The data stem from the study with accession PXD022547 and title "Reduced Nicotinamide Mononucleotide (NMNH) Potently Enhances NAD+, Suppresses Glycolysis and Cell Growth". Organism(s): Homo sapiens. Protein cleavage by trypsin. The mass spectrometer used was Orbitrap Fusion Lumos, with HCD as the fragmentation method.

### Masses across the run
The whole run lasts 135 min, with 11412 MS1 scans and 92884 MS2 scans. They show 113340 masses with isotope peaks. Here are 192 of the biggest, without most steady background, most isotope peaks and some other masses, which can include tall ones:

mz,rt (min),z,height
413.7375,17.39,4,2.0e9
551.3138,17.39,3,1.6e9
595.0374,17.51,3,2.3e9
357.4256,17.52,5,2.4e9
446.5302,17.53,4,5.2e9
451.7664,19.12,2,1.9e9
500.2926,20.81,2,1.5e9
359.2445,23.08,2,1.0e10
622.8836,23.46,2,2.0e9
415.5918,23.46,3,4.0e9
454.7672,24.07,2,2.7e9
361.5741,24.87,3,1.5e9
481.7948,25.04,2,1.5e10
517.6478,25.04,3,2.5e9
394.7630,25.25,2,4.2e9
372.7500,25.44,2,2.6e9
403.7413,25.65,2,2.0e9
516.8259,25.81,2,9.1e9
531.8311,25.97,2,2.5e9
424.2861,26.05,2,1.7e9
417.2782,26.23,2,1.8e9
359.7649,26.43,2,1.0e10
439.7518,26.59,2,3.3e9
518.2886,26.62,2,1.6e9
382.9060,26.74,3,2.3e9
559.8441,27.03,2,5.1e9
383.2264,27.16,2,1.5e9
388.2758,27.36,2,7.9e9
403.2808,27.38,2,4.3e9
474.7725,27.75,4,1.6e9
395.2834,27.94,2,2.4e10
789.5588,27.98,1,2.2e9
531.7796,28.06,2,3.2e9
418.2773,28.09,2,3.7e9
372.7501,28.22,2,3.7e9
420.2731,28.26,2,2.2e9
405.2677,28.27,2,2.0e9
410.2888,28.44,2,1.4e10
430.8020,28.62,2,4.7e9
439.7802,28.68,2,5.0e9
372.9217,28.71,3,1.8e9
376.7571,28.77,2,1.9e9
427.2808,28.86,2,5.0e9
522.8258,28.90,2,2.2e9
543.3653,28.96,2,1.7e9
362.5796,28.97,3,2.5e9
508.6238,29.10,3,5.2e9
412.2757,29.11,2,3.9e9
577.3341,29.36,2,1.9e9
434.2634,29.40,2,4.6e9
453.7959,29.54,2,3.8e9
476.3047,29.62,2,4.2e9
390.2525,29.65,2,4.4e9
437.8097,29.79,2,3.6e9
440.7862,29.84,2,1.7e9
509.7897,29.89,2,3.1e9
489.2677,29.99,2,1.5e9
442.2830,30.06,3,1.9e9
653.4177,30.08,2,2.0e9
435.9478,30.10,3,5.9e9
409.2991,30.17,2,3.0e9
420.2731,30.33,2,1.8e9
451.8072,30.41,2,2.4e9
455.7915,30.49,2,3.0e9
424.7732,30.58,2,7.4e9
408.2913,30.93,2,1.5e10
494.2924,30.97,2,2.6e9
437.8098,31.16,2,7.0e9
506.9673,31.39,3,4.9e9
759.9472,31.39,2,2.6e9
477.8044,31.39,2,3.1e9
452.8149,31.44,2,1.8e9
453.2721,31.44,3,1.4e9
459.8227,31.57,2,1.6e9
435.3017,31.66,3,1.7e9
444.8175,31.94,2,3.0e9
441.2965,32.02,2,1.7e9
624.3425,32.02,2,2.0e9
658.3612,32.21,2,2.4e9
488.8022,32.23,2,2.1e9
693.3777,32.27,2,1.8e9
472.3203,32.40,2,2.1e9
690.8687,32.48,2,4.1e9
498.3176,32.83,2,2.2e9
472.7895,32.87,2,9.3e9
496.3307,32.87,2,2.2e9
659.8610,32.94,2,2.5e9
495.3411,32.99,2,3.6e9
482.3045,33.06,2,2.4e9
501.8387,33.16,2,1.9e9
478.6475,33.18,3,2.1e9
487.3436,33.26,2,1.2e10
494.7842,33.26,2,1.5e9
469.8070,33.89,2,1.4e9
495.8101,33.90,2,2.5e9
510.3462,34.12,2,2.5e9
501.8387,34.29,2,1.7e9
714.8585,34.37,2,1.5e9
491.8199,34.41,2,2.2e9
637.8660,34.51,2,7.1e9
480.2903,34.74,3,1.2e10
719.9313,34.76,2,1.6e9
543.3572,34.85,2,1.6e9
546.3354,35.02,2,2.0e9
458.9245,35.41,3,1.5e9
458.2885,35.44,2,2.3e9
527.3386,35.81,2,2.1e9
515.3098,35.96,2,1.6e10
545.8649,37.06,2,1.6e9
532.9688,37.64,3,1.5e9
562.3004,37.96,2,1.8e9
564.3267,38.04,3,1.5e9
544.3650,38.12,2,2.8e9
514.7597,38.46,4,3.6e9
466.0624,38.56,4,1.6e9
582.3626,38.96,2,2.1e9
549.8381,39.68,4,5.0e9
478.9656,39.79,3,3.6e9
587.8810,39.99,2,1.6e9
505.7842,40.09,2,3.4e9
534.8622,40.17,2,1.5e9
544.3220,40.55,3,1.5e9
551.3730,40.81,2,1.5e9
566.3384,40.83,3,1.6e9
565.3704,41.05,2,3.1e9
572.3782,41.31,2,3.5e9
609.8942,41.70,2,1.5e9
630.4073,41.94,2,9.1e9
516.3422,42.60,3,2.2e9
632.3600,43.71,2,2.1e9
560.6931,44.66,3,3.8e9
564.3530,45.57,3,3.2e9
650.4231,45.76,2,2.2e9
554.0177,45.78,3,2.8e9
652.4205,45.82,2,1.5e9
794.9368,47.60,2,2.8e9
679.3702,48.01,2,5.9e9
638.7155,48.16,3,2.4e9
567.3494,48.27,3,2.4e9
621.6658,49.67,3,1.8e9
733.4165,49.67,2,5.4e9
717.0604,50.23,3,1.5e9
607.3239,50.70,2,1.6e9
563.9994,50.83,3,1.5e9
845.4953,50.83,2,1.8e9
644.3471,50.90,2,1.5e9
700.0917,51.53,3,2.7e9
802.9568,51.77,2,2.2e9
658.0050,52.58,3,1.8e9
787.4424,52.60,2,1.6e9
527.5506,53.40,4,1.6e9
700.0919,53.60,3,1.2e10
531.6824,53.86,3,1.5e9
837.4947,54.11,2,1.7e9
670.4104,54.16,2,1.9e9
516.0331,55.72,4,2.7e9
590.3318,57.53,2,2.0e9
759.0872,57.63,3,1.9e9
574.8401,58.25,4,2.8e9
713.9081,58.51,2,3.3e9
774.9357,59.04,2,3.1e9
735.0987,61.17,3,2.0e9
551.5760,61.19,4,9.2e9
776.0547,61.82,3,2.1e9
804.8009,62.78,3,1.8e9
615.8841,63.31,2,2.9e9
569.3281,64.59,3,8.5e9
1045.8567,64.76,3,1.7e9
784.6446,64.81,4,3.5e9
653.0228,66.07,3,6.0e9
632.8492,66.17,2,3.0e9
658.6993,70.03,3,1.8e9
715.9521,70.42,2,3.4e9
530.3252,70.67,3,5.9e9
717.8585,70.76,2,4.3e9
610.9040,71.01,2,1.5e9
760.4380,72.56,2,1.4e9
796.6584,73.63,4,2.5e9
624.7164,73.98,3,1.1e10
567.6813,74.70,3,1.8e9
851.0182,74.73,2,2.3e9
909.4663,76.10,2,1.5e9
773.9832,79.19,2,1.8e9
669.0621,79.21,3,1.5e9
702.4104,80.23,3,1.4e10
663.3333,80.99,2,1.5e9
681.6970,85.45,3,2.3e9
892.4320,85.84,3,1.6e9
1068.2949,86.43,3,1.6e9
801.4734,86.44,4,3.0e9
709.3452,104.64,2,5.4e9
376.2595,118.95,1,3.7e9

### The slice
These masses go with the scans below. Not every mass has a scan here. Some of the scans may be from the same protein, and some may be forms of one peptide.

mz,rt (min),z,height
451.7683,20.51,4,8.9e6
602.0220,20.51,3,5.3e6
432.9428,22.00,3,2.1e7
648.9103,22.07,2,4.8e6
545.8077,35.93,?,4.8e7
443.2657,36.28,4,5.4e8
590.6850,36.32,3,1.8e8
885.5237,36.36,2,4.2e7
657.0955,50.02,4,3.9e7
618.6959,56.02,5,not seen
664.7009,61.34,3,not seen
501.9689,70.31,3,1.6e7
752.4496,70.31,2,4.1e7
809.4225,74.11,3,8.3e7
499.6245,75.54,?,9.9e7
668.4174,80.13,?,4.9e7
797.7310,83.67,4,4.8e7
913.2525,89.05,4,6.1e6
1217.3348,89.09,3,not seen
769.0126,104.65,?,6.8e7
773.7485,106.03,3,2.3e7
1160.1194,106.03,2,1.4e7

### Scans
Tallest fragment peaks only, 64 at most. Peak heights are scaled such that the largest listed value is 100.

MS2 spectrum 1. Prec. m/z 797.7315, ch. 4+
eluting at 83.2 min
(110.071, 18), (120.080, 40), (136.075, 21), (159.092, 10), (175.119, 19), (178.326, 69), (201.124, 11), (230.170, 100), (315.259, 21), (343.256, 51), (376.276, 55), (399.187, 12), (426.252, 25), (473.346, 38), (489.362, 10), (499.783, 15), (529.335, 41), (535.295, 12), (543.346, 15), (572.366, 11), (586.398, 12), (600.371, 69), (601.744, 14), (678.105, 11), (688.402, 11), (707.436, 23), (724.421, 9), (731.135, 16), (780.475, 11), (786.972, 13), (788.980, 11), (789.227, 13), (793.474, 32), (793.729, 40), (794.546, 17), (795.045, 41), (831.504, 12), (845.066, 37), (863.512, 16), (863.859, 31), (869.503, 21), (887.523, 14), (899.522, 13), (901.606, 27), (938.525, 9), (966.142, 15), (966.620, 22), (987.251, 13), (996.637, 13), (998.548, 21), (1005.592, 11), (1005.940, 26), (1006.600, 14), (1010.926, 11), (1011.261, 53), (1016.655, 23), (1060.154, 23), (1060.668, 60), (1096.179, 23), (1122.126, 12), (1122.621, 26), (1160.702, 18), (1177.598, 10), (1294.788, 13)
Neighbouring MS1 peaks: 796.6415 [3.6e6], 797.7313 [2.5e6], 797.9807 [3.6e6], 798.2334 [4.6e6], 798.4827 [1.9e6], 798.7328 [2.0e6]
Rank 1: [TMT6plex]-IWAPTAEASTELTGLK[TMT6plex]DVIK[TMT6plex]K[TMT6plex]
Posterior probability: 99%
Not ruled out: n/a
Ions assigned:
y1 376.276
y4^2 473.346
y8^2 794.546
y9^2 845.066
y10^2 901.606
y11^2 966.142
y12^2 1016.655
y12^3 678.105
y13^2 1060.154
y18^2 1294.788
y18^3 863.512
b1 343.256
b2 529.335
b3 600.371
b6 869.503
b7 998.548
b17^2 1122.126
b5-H2O 780.475
a1 315.259
a3 572.366
precursor-NH3^4 793.474
internal PTAE 399.187
imm W 159.092
intact tag 230.170
precursor-NH3^4+i 793.729
b17^2+i 1122.621

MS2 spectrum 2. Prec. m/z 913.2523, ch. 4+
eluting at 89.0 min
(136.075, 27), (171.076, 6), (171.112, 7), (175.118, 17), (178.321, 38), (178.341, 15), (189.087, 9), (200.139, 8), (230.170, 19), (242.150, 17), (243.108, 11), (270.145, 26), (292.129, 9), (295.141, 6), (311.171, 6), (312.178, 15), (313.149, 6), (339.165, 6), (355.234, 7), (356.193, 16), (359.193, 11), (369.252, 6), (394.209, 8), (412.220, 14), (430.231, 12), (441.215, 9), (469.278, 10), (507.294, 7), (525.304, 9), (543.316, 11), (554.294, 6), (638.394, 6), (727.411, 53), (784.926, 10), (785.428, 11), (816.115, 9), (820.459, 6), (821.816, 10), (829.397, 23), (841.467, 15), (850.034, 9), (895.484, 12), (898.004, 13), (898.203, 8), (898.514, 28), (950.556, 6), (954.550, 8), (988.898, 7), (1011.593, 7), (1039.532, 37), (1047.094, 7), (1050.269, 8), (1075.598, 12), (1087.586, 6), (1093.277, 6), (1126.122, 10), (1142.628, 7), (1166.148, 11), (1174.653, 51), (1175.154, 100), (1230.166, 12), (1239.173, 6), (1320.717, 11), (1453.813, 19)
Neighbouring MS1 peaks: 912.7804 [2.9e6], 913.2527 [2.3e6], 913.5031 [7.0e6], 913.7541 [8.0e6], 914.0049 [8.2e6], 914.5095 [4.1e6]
Rank 1: STVAALLQNLYQPTGGQLLLDGK[TMT6plex]PLPQYEHR
Posterior probability: 99%
Not ruled out: n/a
Ions assigned:
y1 175.118
y2 312.178
y3 441.215
y6 829.397
y8 1039.532
y10 1453.813
y10^2 727.411
y11^2 784.926
y12^2 841.467
y13^2 898.004
y14^2 954.550
y16^2 1047.094
y17^2 1075.598
y18^2 1126.122
b2 189.087
b4 359.193
b5 430.231
b6 543.316
b9 898.514
b10 1011.593
b11 1174.653
y19-NH3^2 1166.148
y20-NH3^2 1230.166
b2-H2O 171.076
b3-H2O 270.145
b5-H2O 412.220
b6-H2O 525.304
b7-H2O 638.394
internal VA 171.112
internal LQ 242.150
internal QN 243.108
internal YQ 292.129
internal PTGG 313.149
internal LLQ 355.234
internal LQN 356.193
internal AALL 369.252
internal LLQN 469.278
internal PTGGQL 554.294
imm Y 136.075
intact tag 230.170
y11^2+i 785.428

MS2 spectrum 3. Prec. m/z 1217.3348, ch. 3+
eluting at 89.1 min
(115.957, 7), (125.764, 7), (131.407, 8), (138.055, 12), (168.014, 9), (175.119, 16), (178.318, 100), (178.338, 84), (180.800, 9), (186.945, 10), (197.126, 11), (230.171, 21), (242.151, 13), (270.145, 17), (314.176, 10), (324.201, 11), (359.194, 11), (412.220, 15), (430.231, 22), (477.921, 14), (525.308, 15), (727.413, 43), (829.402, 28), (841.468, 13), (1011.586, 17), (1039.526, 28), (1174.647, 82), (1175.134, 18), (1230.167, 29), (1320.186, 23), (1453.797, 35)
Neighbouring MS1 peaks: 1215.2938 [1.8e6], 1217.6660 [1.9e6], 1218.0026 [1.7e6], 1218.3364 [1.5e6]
The same neutral mass as scan 2, at another charge and at about the same time. Shared peaks include scan 2's b10, b11, y1, y6, y8, y10, y10^2 and y12^2.
Rank 1: STVAALLQNLYQPTGGQLLLDGK[TMT6plex]PLPQYEHR
Posterior probability: 90%
Not ruled out: n/a
Ions assigned:
y1 175.119
y6 829.402
y8 1039.526
y10 1453.797
y10^2 727.413
y12^2 841.468
b4 359.194
b5 430.231
b10 1011.586
b11 1174.647
y20-NH3^2 1230.167
b3-H2O 270.145
b5-H2O 412.220
b6-H2O 525.308
internal LQ 242.151
intact tag 230.171

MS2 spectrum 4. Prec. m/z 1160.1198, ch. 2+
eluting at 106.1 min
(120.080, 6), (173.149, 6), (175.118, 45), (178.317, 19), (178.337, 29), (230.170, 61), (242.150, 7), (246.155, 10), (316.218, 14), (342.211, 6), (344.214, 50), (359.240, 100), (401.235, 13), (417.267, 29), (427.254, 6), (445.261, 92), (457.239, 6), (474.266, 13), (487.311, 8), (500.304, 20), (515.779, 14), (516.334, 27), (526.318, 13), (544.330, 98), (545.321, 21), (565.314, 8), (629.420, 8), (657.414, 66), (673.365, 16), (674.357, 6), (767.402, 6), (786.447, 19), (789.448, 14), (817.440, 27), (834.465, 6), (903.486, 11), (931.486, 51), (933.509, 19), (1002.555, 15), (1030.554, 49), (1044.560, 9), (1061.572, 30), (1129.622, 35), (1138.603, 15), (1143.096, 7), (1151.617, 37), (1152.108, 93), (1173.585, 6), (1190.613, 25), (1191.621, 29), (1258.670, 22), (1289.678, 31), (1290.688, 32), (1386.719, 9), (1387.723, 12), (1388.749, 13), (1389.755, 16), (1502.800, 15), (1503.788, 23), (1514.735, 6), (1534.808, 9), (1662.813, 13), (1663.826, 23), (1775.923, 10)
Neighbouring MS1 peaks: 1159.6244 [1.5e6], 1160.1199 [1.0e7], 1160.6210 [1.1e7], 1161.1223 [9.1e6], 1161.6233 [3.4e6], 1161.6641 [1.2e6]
Rank 1: [TMT6plex]-NTVLC[Carbamidomethyl]NVVEQFLQADLAR
Posterior probability: 99%
Not ruled out: n/a
Ions assigned:
y1 175.118
y2 246.155
y3 359.240
y4 474.266
y6 673.365
y7 786.447
y8 933.509
y9 1061.572
y10 1190.613
y11 1289.678
y12 1388.749
y13 1502.800
y14 1662.813
y15 1775.923
b1 344.214
b2 445.261
b3 544.330
b4 657.414
b5 817.440
b6 931.486
b7 1030.554
b8 1129.622
b9 1258.670
b10 1386.719
y3-NH3 342.211
y4-NH3 457.239
y9-NH3 1044.560
y10-NH3 1173.585
b2-H2O 427.254
b3-H2O 526.318
a1 316.218
a2 417.267
a3 516.334
a4 629.420
a5 789.448
a6 903.486
a7 1002.555
precursor-NH3^2 1151.617
internal LQ 242.150
imm F 120.080
intact tag 230.170
precursor-NH3^2+i 1152.108
y10+i 1191.621
y11+i 1290.688
b10+i 1387.723
y12+i 1389.755
y14+i 1663.826

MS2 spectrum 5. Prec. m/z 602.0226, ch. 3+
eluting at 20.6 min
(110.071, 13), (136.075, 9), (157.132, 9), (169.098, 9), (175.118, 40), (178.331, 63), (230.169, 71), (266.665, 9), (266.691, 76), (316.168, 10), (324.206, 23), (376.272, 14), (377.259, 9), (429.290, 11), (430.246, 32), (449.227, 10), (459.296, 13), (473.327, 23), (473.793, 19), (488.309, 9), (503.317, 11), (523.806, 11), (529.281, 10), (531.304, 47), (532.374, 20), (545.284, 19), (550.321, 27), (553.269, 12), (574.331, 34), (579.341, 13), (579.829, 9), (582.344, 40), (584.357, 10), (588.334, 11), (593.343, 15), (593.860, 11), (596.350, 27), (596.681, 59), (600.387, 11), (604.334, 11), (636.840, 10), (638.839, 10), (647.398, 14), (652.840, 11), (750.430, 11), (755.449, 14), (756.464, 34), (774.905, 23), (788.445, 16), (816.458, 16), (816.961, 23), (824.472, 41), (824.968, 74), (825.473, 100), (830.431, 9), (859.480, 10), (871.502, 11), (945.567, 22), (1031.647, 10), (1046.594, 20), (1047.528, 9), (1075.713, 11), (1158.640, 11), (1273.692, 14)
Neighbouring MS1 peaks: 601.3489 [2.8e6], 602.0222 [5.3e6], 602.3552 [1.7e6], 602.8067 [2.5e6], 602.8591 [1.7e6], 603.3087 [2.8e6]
Rank 1: [TMT6plex]-TK[TMT6plex]QEPDDK[TMT6plex]R
Posterior probability: 85%
Not ruled out: another sequence or form (15%)
Ions assigned:
y1 175.118
y2 532.374
y2^2 266.691
y3 647.398
y3^2 324.206
y5 859.480
y5^2 430.246
b4 945.567
b6^2 579.341
b7^2 636.840
precursor-NH3^3 596.350
intact tag 230.169

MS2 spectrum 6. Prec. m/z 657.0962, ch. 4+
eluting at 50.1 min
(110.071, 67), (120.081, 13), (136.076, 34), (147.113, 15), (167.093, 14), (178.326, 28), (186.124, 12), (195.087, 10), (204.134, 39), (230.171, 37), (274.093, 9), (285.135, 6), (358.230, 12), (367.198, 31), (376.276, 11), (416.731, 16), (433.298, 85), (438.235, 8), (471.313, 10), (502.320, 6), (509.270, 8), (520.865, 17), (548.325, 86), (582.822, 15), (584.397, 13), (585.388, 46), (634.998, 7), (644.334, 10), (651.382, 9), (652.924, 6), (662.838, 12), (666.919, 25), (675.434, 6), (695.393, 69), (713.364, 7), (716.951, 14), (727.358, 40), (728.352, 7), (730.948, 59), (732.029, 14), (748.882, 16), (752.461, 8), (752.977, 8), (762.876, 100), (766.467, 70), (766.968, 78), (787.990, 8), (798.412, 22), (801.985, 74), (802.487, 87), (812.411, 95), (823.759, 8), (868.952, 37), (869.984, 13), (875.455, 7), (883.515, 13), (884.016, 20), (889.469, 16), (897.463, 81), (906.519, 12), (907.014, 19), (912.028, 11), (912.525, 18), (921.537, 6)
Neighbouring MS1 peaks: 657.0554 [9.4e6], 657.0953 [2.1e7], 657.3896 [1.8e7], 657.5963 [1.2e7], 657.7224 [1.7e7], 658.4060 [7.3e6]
Rank 1: [TMT6plex]-MESTEK[TMT6plex]C[Carbamidomethyl]EAVIGHFN[Deamidated]GK[TMT6plex]
Posterior probability: 99%
Not ruled out: n/a
Ions assigned:
y1 376.276
y2 433.298
y3 548.325
y4 695.393
y5^2 416.731
y6 889.469
b6^2 582.822
b7^2 662.838
b8^2 727.358
b9^2 762.876
b10^2 812.411
b11^2 868.952
b12^2 897.463
b13^3 644.334
internal GH-CO 167.093
internal GH 195.087
internal HF 285.135
imm H 110.071
imm F 120.081
intact tag 230.171

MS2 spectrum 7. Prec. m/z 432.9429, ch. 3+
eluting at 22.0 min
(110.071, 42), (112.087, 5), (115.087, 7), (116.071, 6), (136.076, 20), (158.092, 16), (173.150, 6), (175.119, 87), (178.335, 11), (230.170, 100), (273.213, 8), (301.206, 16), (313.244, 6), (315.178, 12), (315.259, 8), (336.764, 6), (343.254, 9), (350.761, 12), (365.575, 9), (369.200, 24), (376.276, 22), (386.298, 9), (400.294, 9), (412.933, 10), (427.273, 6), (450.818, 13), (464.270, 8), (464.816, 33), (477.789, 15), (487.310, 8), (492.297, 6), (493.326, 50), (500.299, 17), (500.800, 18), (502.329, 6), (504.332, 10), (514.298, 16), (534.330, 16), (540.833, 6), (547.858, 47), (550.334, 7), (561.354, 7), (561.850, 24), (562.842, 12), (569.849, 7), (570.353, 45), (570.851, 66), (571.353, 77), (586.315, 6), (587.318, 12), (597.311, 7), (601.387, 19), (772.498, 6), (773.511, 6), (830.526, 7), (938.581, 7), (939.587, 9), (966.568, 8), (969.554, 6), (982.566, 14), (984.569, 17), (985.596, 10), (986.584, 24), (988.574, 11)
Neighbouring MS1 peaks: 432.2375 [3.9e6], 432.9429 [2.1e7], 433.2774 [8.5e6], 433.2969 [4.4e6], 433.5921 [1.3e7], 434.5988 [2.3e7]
Rank 1: [TMT6plex]-LK[TMT6plex]VEGHR
Posterior probability: 99%
Not ruled out: n/a
Ions assigned:
y1 175.119
y3 369.200
y5 597.311
y6^2 477.789
b1 343.254
b2^2 350.761
b3^2 400.294
b4^2 464.816
b5^2 493.326
b6^2 561.850
y1-NH3 158.092
a1 315.259
precursor-NH3^3 427.273
imm H 110.071
imm R-NH3 112.087
intact tag 230.170

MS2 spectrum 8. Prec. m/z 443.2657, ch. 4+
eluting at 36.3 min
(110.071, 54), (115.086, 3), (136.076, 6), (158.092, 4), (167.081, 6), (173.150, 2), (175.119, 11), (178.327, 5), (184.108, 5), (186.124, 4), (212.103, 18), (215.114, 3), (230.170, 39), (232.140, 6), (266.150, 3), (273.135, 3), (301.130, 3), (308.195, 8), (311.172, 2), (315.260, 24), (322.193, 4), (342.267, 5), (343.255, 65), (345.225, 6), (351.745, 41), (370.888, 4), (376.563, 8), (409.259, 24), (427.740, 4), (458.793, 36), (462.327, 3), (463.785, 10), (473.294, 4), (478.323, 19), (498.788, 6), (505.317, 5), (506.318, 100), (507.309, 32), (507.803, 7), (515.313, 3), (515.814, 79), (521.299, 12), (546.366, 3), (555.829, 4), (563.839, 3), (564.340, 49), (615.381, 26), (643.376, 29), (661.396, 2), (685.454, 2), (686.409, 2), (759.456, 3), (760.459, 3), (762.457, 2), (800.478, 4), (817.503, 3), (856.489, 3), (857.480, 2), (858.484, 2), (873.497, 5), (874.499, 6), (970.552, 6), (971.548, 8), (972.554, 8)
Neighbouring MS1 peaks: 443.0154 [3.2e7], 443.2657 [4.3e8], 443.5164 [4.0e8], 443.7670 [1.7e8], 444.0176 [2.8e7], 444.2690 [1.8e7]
Rank 1: [TMT6plex]-IYHPNVDK[TMT6plex]LGR
Posterior probability: 99%
Not ruled out: n/a
Ions assigned:
y1 175.119
y2 232.140
y3 345.225
y4^2 351.745
y5 817.503
y5^2 409.259
y6^2 458.793
y7^2 515.814
y8^2 564.340
y8^3 376.563
b1 343.255
b2 506.318
b3 643.376
b3^2 322.193
b5^2 427.740
y1-NH3 158.092
y2-NH3 215.114
y4-NH3 685.454
y5-NH3 800.478
y8-NH3^2 555.829
a1 315.260
a2 478.323
a3 615.381
internal PN-CO 184.108
internal PN 212.103
internal YH-CO 273.135
internal YH 301.130
internal PNV 311.172
internal DK[TMT6plex] 473.294
imm H 110.071
imm Y 136.076
intact tag 230.170

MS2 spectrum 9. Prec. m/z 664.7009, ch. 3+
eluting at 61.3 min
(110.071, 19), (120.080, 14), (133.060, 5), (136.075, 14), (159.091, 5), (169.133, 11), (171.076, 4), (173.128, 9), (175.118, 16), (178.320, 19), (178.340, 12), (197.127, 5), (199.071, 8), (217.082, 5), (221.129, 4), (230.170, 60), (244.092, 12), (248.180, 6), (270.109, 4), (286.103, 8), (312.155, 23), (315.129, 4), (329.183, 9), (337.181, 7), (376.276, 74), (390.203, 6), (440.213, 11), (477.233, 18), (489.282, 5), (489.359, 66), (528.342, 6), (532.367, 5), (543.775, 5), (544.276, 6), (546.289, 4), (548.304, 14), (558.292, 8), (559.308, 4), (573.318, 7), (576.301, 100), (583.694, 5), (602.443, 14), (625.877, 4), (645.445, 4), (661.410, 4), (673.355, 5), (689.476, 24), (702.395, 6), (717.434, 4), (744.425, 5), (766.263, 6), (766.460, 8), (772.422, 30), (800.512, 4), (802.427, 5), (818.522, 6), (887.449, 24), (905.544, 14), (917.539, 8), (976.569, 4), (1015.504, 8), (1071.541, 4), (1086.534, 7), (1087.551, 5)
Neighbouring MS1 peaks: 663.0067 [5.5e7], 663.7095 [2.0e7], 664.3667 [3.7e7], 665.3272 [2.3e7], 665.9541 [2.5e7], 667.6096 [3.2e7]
Rank 1: [TMT6plex]-C[Carbamidomethyl]SVPVDQASESLLK[TMT6plex] isolated at M+1
Posterior probability: 99%
Not ruled out: n/a
Ions assigned:
y1 376.276
y2 489.359
y3 602.443
y4 689.476
y5 818.522
y6 905.544
b1 390.203
b2 477.233
b3 576.301
b4 673.355
b5 772.422
b6 887.449
b7 1015.504
b8 1086.534
y5-H2O 800.512
b3-H2O 558.292
a3 548.304
a5 744.425
internal VP-CO 169.133
internal VP 197.127
internal SE-H2O 199.071
internal SE 217.082
internal DQ 244.092
internal PVD 312.155
internal DQA 315.129
internal PVDQ 440.213
intact tag 230.170

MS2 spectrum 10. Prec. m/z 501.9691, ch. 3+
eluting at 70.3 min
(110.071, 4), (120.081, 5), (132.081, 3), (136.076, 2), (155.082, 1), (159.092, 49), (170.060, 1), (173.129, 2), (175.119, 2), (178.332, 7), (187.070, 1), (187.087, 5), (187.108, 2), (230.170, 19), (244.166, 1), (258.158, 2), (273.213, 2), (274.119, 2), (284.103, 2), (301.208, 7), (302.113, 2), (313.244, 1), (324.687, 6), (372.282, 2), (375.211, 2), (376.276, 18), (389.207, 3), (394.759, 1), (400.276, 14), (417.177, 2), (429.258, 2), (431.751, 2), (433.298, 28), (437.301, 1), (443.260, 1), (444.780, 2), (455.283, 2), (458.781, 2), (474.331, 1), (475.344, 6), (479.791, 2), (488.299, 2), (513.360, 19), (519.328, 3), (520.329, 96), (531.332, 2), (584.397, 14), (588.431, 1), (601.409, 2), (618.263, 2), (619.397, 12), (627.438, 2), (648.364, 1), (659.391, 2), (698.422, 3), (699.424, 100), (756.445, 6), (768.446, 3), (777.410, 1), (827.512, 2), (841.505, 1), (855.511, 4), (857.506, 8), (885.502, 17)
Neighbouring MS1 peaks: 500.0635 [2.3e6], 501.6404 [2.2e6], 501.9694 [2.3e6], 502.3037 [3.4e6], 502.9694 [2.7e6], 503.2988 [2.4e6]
Rank 1: [TMT6plex]-AVLADWVSGK[TMT6plex]
Posterior probability: 99%
Not ruled out: n/a
Ions assigned:
y1 376.276
y2 433.298
y3 520.329
y4 619.397
b1 301.208
b2 400.276
b3 513.360
b4 584.397
b5 699.424
b6 885.502
a1 273.213
a2 372.282
a6 857.506
internal AD 187.070
internal VS 187.108
internal DW-CO 274.119
internal DW 302.113
imm W 159.092
intact tag 230.170

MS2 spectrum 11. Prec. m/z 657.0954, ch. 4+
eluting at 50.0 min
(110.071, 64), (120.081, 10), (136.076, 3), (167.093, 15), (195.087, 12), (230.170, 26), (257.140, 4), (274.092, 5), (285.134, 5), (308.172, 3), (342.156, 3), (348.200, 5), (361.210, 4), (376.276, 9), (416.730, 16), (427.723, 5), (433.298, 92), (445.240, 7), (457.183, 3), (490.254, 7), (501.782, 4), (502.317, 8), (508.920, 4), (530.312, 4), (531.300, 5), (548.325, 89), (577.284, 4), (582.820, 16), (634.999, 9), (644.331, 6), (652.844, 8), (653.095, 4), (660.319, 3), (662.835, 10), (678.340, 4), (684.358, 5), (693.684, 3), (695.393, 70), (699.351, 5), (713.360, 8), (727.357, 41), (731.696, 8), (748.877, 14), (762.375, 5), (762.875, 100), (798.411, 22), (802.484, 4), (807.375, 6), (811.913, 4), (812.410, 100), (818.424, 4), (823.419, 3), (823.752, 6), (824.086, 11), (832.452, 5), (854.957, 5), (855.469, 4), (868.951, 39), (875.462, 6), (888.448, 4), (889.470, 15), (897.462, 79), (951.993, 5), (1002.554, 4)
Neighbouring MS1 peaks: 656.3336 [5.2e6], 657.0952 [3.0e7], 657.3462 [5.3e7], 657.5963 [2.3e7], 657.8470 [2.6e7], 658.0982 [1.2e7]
Same precursor as scan 6 and at about the same time. Shared peaks include that scan's b12^2, b13^3, y1, y2, y3, y4, y5^2 and y6.
Rank 1: [TMT6plex]-MESTEK[TMT6plex]C[Carbamidomethyl]EAVIGHFN[Deamidated]GK[TMT6plex]
Posterior probability: 99%
Not ruled out: n/a
Ions assigned:
y1 376.276
y2 433.298
y3 548.325
y4 695.393
y4^2 348.200
y5 832.452
y5^2 416.730
y6 889.470
y6^2 445.240
y7 1002.554
y7^2 501.782
b1 361.210
b2 490.254
b3 577.284
b5 807.375
b6^2 582.820
b7^2 662.835
b8^2 727.357
b9^2 762.875
b10^2 812.410
b11^2 868.951
b12^2 897.462
b13^3 644.331
b15^3 731.696
y3-H2O 530.312
y3-NH3 531.300
b4-H2O 660.319
precursor-NH3^4 652.844
internal GH-CO 167.093
internal GH 195.087
internal HF-CO 257.140
internal HF 285.134
internal IGH 308.172
internal GHF 342.156
internal GHFN[Deamidated] 457.183
imm H 110.071
imm F 120.081
intact tag 230.170
precursor-NH3^4+i 653.095

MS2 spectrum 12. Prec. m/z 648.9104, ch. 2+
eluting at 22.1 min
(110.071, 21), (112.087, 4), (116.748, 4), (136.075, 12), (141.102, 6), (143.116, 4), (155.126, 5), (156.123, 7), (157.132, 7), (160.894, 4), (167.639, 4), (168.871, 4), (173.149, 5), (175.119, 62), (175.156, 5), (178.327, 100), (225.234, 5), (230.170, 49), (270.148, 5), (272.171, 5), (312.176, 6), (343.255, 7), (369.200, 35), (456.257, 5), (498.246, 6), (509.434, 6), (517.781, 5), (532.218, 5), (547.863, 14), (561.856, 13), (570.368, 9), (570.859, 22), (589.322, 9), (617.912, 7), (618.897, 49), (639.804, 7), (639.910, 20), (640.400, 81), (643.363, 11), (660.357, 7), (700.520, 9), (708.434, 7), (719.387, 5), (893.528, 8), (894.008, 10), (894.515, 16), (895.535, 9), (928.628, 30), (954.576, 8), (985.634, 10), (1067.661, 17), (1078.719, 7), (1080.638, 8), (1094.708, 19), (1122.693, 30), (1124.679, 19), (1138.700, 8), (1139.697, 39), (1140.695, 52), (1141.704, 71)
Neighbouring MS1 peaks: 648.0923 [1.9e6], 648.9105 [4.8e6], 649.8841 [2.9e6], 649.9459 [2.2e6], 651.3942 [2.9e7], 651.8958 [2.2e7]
Same neutral mass as scan 7, in a different charge state and at about the same time. Shared peaks include that scan's b1, b6^2, y1 and y3.
Rank 1: [TMT6plex]-LK[TMT6plex]VEGHR
Posterior probability: 99%
Not ruled out: n/a
Ions assigned:
y1 175.119
y2 312.176
y3 369.200
y4 498.246
y6 954.576
b1 343.255
b2 700.520
b4 928.628
b5 985.634
b6 1122.693
b6^2 561.856
a6 1094.708
precursor-H2O^2 639.910
precursor-NH3^2 640.400
imm H 110.071
imm R-NH3 112.087
intact tag 230.170

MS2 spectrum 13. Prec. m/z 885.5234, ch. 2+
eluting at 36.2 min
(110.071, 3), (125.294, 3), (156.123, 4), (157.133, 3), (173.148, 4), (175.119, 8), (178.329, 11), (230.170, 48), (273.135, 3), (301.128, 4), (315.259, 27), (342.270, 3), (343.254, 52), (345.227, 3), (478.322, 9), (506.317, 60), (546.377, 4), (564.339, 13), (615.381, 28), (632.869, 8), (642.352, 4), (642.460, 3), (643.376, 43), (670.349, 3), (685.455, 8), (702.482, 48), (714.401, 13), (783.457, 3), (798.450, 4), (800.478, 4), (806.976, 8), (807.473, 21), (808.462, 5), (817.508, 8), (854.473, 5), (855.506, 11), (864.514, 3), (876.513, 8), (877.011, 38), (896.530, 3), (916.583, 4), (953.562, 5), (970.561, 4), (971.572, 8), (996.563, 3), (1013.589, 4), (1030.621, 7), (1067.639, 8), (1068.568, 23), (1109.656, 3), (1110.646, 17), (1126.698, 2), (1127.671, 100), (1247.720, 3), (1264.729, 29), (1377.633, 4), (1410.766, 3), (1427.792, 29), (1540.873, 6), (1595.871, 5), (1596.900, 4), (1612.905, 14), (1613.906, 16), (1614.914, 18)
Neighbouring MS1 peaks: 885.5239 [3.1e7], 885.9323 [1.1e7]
Same neutral mass as scan 8, at another charge and at about the same time. The peaks in common include scan 8's b1, b2, b3, y1, y3, y5 and y8^2.
Rank 1: [TMT6plex]-IYHPNVDK[TMT6plex]LGR
Posterior probability: 99%
Not ruled out: n/a
Ions assigned:
y1 175.119
y3 345.227
y4 702.482
y5 817.508
y6 916.583
y7 1030.621
y8 1127.671
y8^2 564.339
y9 1264.729
y9^2 632.869
y10 1427.792
y10^2 714.401
b1 343.254
b2 506.317
b3 643.376
b5 854.473
b7 1068.568
y4-NH3 685.455
y5-NH3 800.478
y7-NH3 1013.589
y8-H2O 1109.656
y8-NH3 1110.646
y10-NH3 1410.766
a1 315.259
a2 478.322
a3 615.381
precursor-H2O^2 876.513
precursor-NH3^2 877.011
internal YH-CO 273.135
internal YH 301.128
internal PNVDK[TMT6plex] 783.457
imm H 110.071
intact tag 230.170

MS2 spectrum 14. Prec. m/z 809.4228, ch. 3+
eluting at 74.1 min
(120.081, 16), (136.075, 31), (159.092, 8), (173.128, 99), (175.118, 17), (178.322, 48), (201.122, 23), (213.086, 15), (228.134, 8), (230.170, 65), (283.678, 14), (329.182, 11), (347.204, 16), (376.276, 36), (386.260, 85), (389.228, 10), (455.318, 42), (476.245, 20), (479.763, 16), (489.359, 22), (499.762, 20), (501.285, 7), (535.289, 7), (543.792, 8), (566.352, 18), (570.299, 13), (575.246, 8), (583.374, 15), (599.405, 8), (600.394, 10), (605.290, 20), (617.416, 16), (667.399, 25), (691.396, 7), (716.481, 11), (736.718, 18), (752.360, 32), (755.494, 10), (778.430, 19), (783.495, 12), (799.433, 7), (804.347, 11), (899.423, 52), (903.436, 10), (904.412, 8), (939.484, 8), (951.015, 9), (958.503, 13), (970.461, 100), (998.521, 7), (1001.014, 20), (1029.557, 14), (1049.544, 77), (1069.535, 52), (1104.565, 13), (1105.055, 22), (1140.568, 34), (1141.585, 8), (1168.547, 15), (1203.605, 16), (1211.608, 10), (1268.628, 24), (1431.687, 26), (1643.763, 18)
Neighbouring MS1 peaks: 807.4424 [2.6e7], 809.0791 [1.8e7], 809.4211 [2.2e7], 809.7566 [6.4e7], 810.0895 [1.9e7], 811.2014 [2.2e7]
Rank 1: TVQPK[TMT6plex]PDYGAAVAFFEETAR
Posterior probability: 99%
Not ruled out: n/a
Ions assigned:
y1 175.118
y3 347.204
y4 476.245
y5 605.290
y6 752.360
y7 899.423
y8 970.461
y9 1069.535
y10 1140.568
y11 1211.608
y12 1268.628
y13 1431.687
y15 1643.763
y16^2 1001.014
y17^2 1049.544
b2 201.122
b3 329.182
b5 783.495
y18-H2O^2 1104.565
y18-NH3^2 1105.055
a2 173.128
a5 755.494
internal PD 213.086
internal VQ 228.134
internal PK[TMT6plex] 455.318
internal PDYGAA 575.246
internal QPK[TMT6plex] 583.374
internal PK[TMT6plex]PD 667.399
imm F 120.081
imm Y 136.075
intact tag 230.170

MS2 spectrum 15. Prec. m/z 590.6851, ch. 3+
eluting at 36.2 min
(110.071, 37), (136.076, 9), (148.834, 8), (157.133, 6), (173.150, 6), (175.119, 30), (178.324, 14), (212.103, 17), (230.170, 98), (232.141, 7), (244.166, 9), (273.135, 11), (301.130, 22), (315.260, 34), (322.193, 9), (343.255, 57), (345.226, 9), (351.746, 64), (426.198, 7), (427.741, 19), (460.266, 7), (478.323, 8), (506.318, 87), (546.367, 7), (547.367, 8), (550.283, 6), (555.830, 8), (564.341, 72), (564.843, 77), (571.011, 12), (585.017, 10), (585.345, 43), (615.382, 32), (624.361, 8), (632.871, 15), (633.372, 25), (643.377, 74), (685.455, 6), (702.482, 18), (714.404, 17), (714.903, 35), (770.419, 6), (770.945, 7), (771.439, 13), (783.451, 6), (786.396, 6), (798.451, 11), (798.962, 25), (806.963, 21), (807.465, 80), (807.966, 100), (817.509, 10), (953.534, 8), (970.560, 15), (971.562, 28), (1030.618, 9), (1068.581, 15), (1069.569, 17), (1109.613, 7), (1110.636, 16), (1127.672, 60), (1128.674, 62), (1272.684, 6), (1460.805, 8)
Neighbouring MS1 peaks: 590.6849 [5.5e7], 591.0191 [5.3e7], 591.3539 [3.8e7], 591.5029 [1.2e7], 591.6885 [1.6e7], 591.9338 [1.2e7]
Same neutral mass as scan 8, in a different charge state and at about the same time. Recurring here: that scan's b3^2, b5^2, y1, y2, y3, y4^2, y5 and y8^2.
Rank 1: [TMT6plex]-IYHPNVDK[TMT6plex]LGR
Posterior probability: 99%
Not ruled out: n/a
Ions assigned:
y1 175.119
y2 232.141
y3 345.226
y4 702.482
y4^2 351.746
y5 817.509
y7 1030.618
y8 1127.672
y8^2 564.341
y9^2 632.871
y10^2 714.404
b1 343.255
b2 506.318
b3 643.377
b3^2 322.193
b5^2 427.741
b6 953.534
y4-NH3 685.455
y8-NH3^2 555.830
y9-NH3^2 624.361
a1 315.260
a2 478.323
a3 615.382
internal PN 212.103
internal YH-CO 273.135
internal YH 301.130
internal PNVD 426.198
imm H 110.071
imm Y 136.076
intact tag 230.170
y8^2+i 564.843
y8+i 1128.674

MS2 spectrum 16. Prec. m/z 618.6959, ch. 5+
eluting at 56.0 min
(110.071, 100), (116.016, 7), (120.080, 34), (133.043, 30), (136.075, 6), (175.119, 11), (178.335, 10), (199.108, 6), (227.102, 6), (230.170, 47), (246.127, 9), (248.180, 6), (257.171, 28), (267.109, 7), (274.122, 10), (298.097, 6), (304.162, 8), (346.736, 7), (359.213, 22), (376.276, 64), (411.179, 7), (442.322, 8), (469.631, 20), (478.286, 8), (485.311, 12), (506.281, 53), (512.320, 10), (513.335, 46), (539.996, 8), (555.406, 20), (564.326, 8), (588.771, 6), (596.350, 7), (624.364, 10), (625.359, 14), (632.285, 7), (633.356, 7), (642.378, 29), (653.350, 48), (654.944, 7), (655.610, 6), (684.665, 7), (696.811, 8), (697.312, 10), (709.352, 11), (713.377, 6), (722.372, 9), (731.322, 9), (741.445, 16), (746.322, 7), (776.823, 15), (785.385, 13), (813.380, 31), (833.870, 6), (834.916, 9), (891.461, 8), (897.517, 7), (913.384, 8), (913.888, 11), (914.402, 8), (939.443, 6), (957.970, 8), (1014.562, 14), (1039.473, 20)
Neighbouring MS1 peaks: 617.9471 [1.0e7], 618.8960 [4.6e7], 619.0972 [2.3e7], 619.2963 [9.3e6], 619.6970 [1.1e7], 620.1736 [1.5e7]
Rank 1: [TMT6plex]-EFFC[Carbamidomethyl]PEHSEC[Carbamidomethyl]IC[Carbamidomethyl]HIC[Carbamidomethyl]LVEHK[TMT6plex]
Posterior probability: 99%
Not ruled out: n/a
Ions assigned:
y1 376.276
y2 513.335
y2^2 257.171
y3 642.378
y4 741.445
y6 1014.562
y7^2 564.326
b1 359.213
b2 506.281
b3 653.350
b4 813.380
b6 1039.473
b7^2 588.771
b8^2 632.285
b9^2 696.811
b10^2 776.823
b12^2 913.384
b13^3 654.944
y3-H2O 624.364
a2 478.286
a3 625.359
a4 785.385
internal PE-CO 199.108
internal PE 227.102
internal C[Carbamidomethyl]I-CO 246.127
internal EH 267.109
internal C[Carbamidomethyl]I 274.122
internal C[Carbamidomethyl]H 298.097
internal IC[Carbamidomethyl]H 411.179
imm H 110.071
imm F 120.080
imm C(cam) 133.043
intact tag 230.170
b9^2+i 697.312
b12^2+i 913.888

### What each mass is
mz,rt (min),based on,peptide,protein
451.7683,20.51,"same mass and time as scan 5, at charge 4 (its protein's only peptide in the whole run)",[TMT6plex]-TK[TMT6plex]QEPDDK[TMT6plex]R,PIK3R4 (rests on one peptide)
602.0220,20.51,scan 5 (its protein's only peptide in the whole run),[TMT6plex]-TK[TMT6plex]QEPDDK[TMT6plex]R,PIK3R4 (rests on one peptide)
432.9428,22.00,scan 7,[TMT6plex]-LK[TMT6plex]VEGHR,ACY1
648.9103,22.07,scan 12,[TMT6plex]-LK[TMT6plex]VEGHR,ACY1
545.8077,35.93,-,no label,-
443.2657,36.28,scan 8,[TMT6plex]-IYHPNVDK[TMT6plex]LGR,UBE2N
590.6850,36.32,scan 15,[TMT6plex]-IYHPNVDK[TMT6plex]LGR,UBE2N
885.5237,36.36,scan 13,[TMT6plex]-IYHPNVDK[TMT6plex]LGR,UBE2N
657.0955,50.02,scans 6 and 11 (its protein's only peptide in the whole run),[TMT6plex]-MESTEK[TMT6plex]C[Carbamidomethyl]EAVIGHFN[Deamidated]GK[TMT6plex],RBMS1 (rests on one peptide)
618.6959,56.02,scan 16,[TMT6plex]-EFFC[Carbamidomethyl]PEHSEC[Carbamidomethyl]IC[Carbamidomethyl]HIC[Carbamidomethyl]LVEHK[TMT6plex],TRIM25
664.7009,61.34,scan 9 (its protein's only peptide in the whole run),[TMT6plex]-C[Carbamidomethyl]SVPVDQASESLLK[TMT6plex] isolated at M+1,GNL3L (rests on one peptide)
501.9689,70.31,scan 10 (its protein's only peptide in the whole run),[TMT6plex]-AVLADWVSGK[TMT6plex],GNL3L (rests on one peptide)
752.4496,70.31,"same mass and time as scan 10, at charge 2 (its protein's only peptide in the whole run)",[TMT6plex]-AVLADWVSGK[TMT6plex],GNL3L (rests on one peptide)
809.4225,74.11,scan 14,TVQPK[TMT6plex]PDYGAAVAFFEETAR,ACY1
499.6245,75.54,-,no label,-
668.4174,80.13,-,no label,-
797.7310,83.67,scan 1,[TMT6plex]-IWAPTAEASTELTGLK[TMT6plex]DVIK[TMT6plex]K[TMT6plex],DCAF8
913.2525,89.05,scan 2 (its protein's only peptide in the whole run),STVAALLQNLYQPTGGQLLLDGK[TMT6plex]PLPQYEHR,TAP1 (rests on one peptide)
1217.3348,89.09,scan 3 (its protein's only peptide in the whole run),STVAALLQNLYQPTGGQLLLDGK[TMT6plex]PLPQYEHR,TAP1 (rests on one peptide)
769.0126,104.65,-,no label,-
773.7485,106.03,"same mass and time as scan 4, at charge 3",[TMT6plex]-NTVLC[Carbamidomethyl]NVVEQFLQADLAR,TRIM25
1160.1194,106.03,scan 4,[TMT6plex]-NTVLC[Carbamidomethyl]NVVEQFLQADLAR,TRIM25

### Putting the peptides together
- Scans 4 and 16: 2 peptides of E3 ubiquitin/ISG15 ligase TRIM25 (TRIM25, Q14258). These scans cover residues 66-83 and 165-184 of its 630 residues.
- Scans 7, 12 and 14: 2 peptides of Aminoacylase-1 (ACY1, Q03154). These scans cover residues 24-43 and 128-134 of its 408 residues.
- Scans 9 and 10: 2 peptides of Guanine nucleotide-binding protein-like 3-like protein (GNL3L, Q9NVN8). These scans cover residues 213-226 and 387-396 of its 582 residues.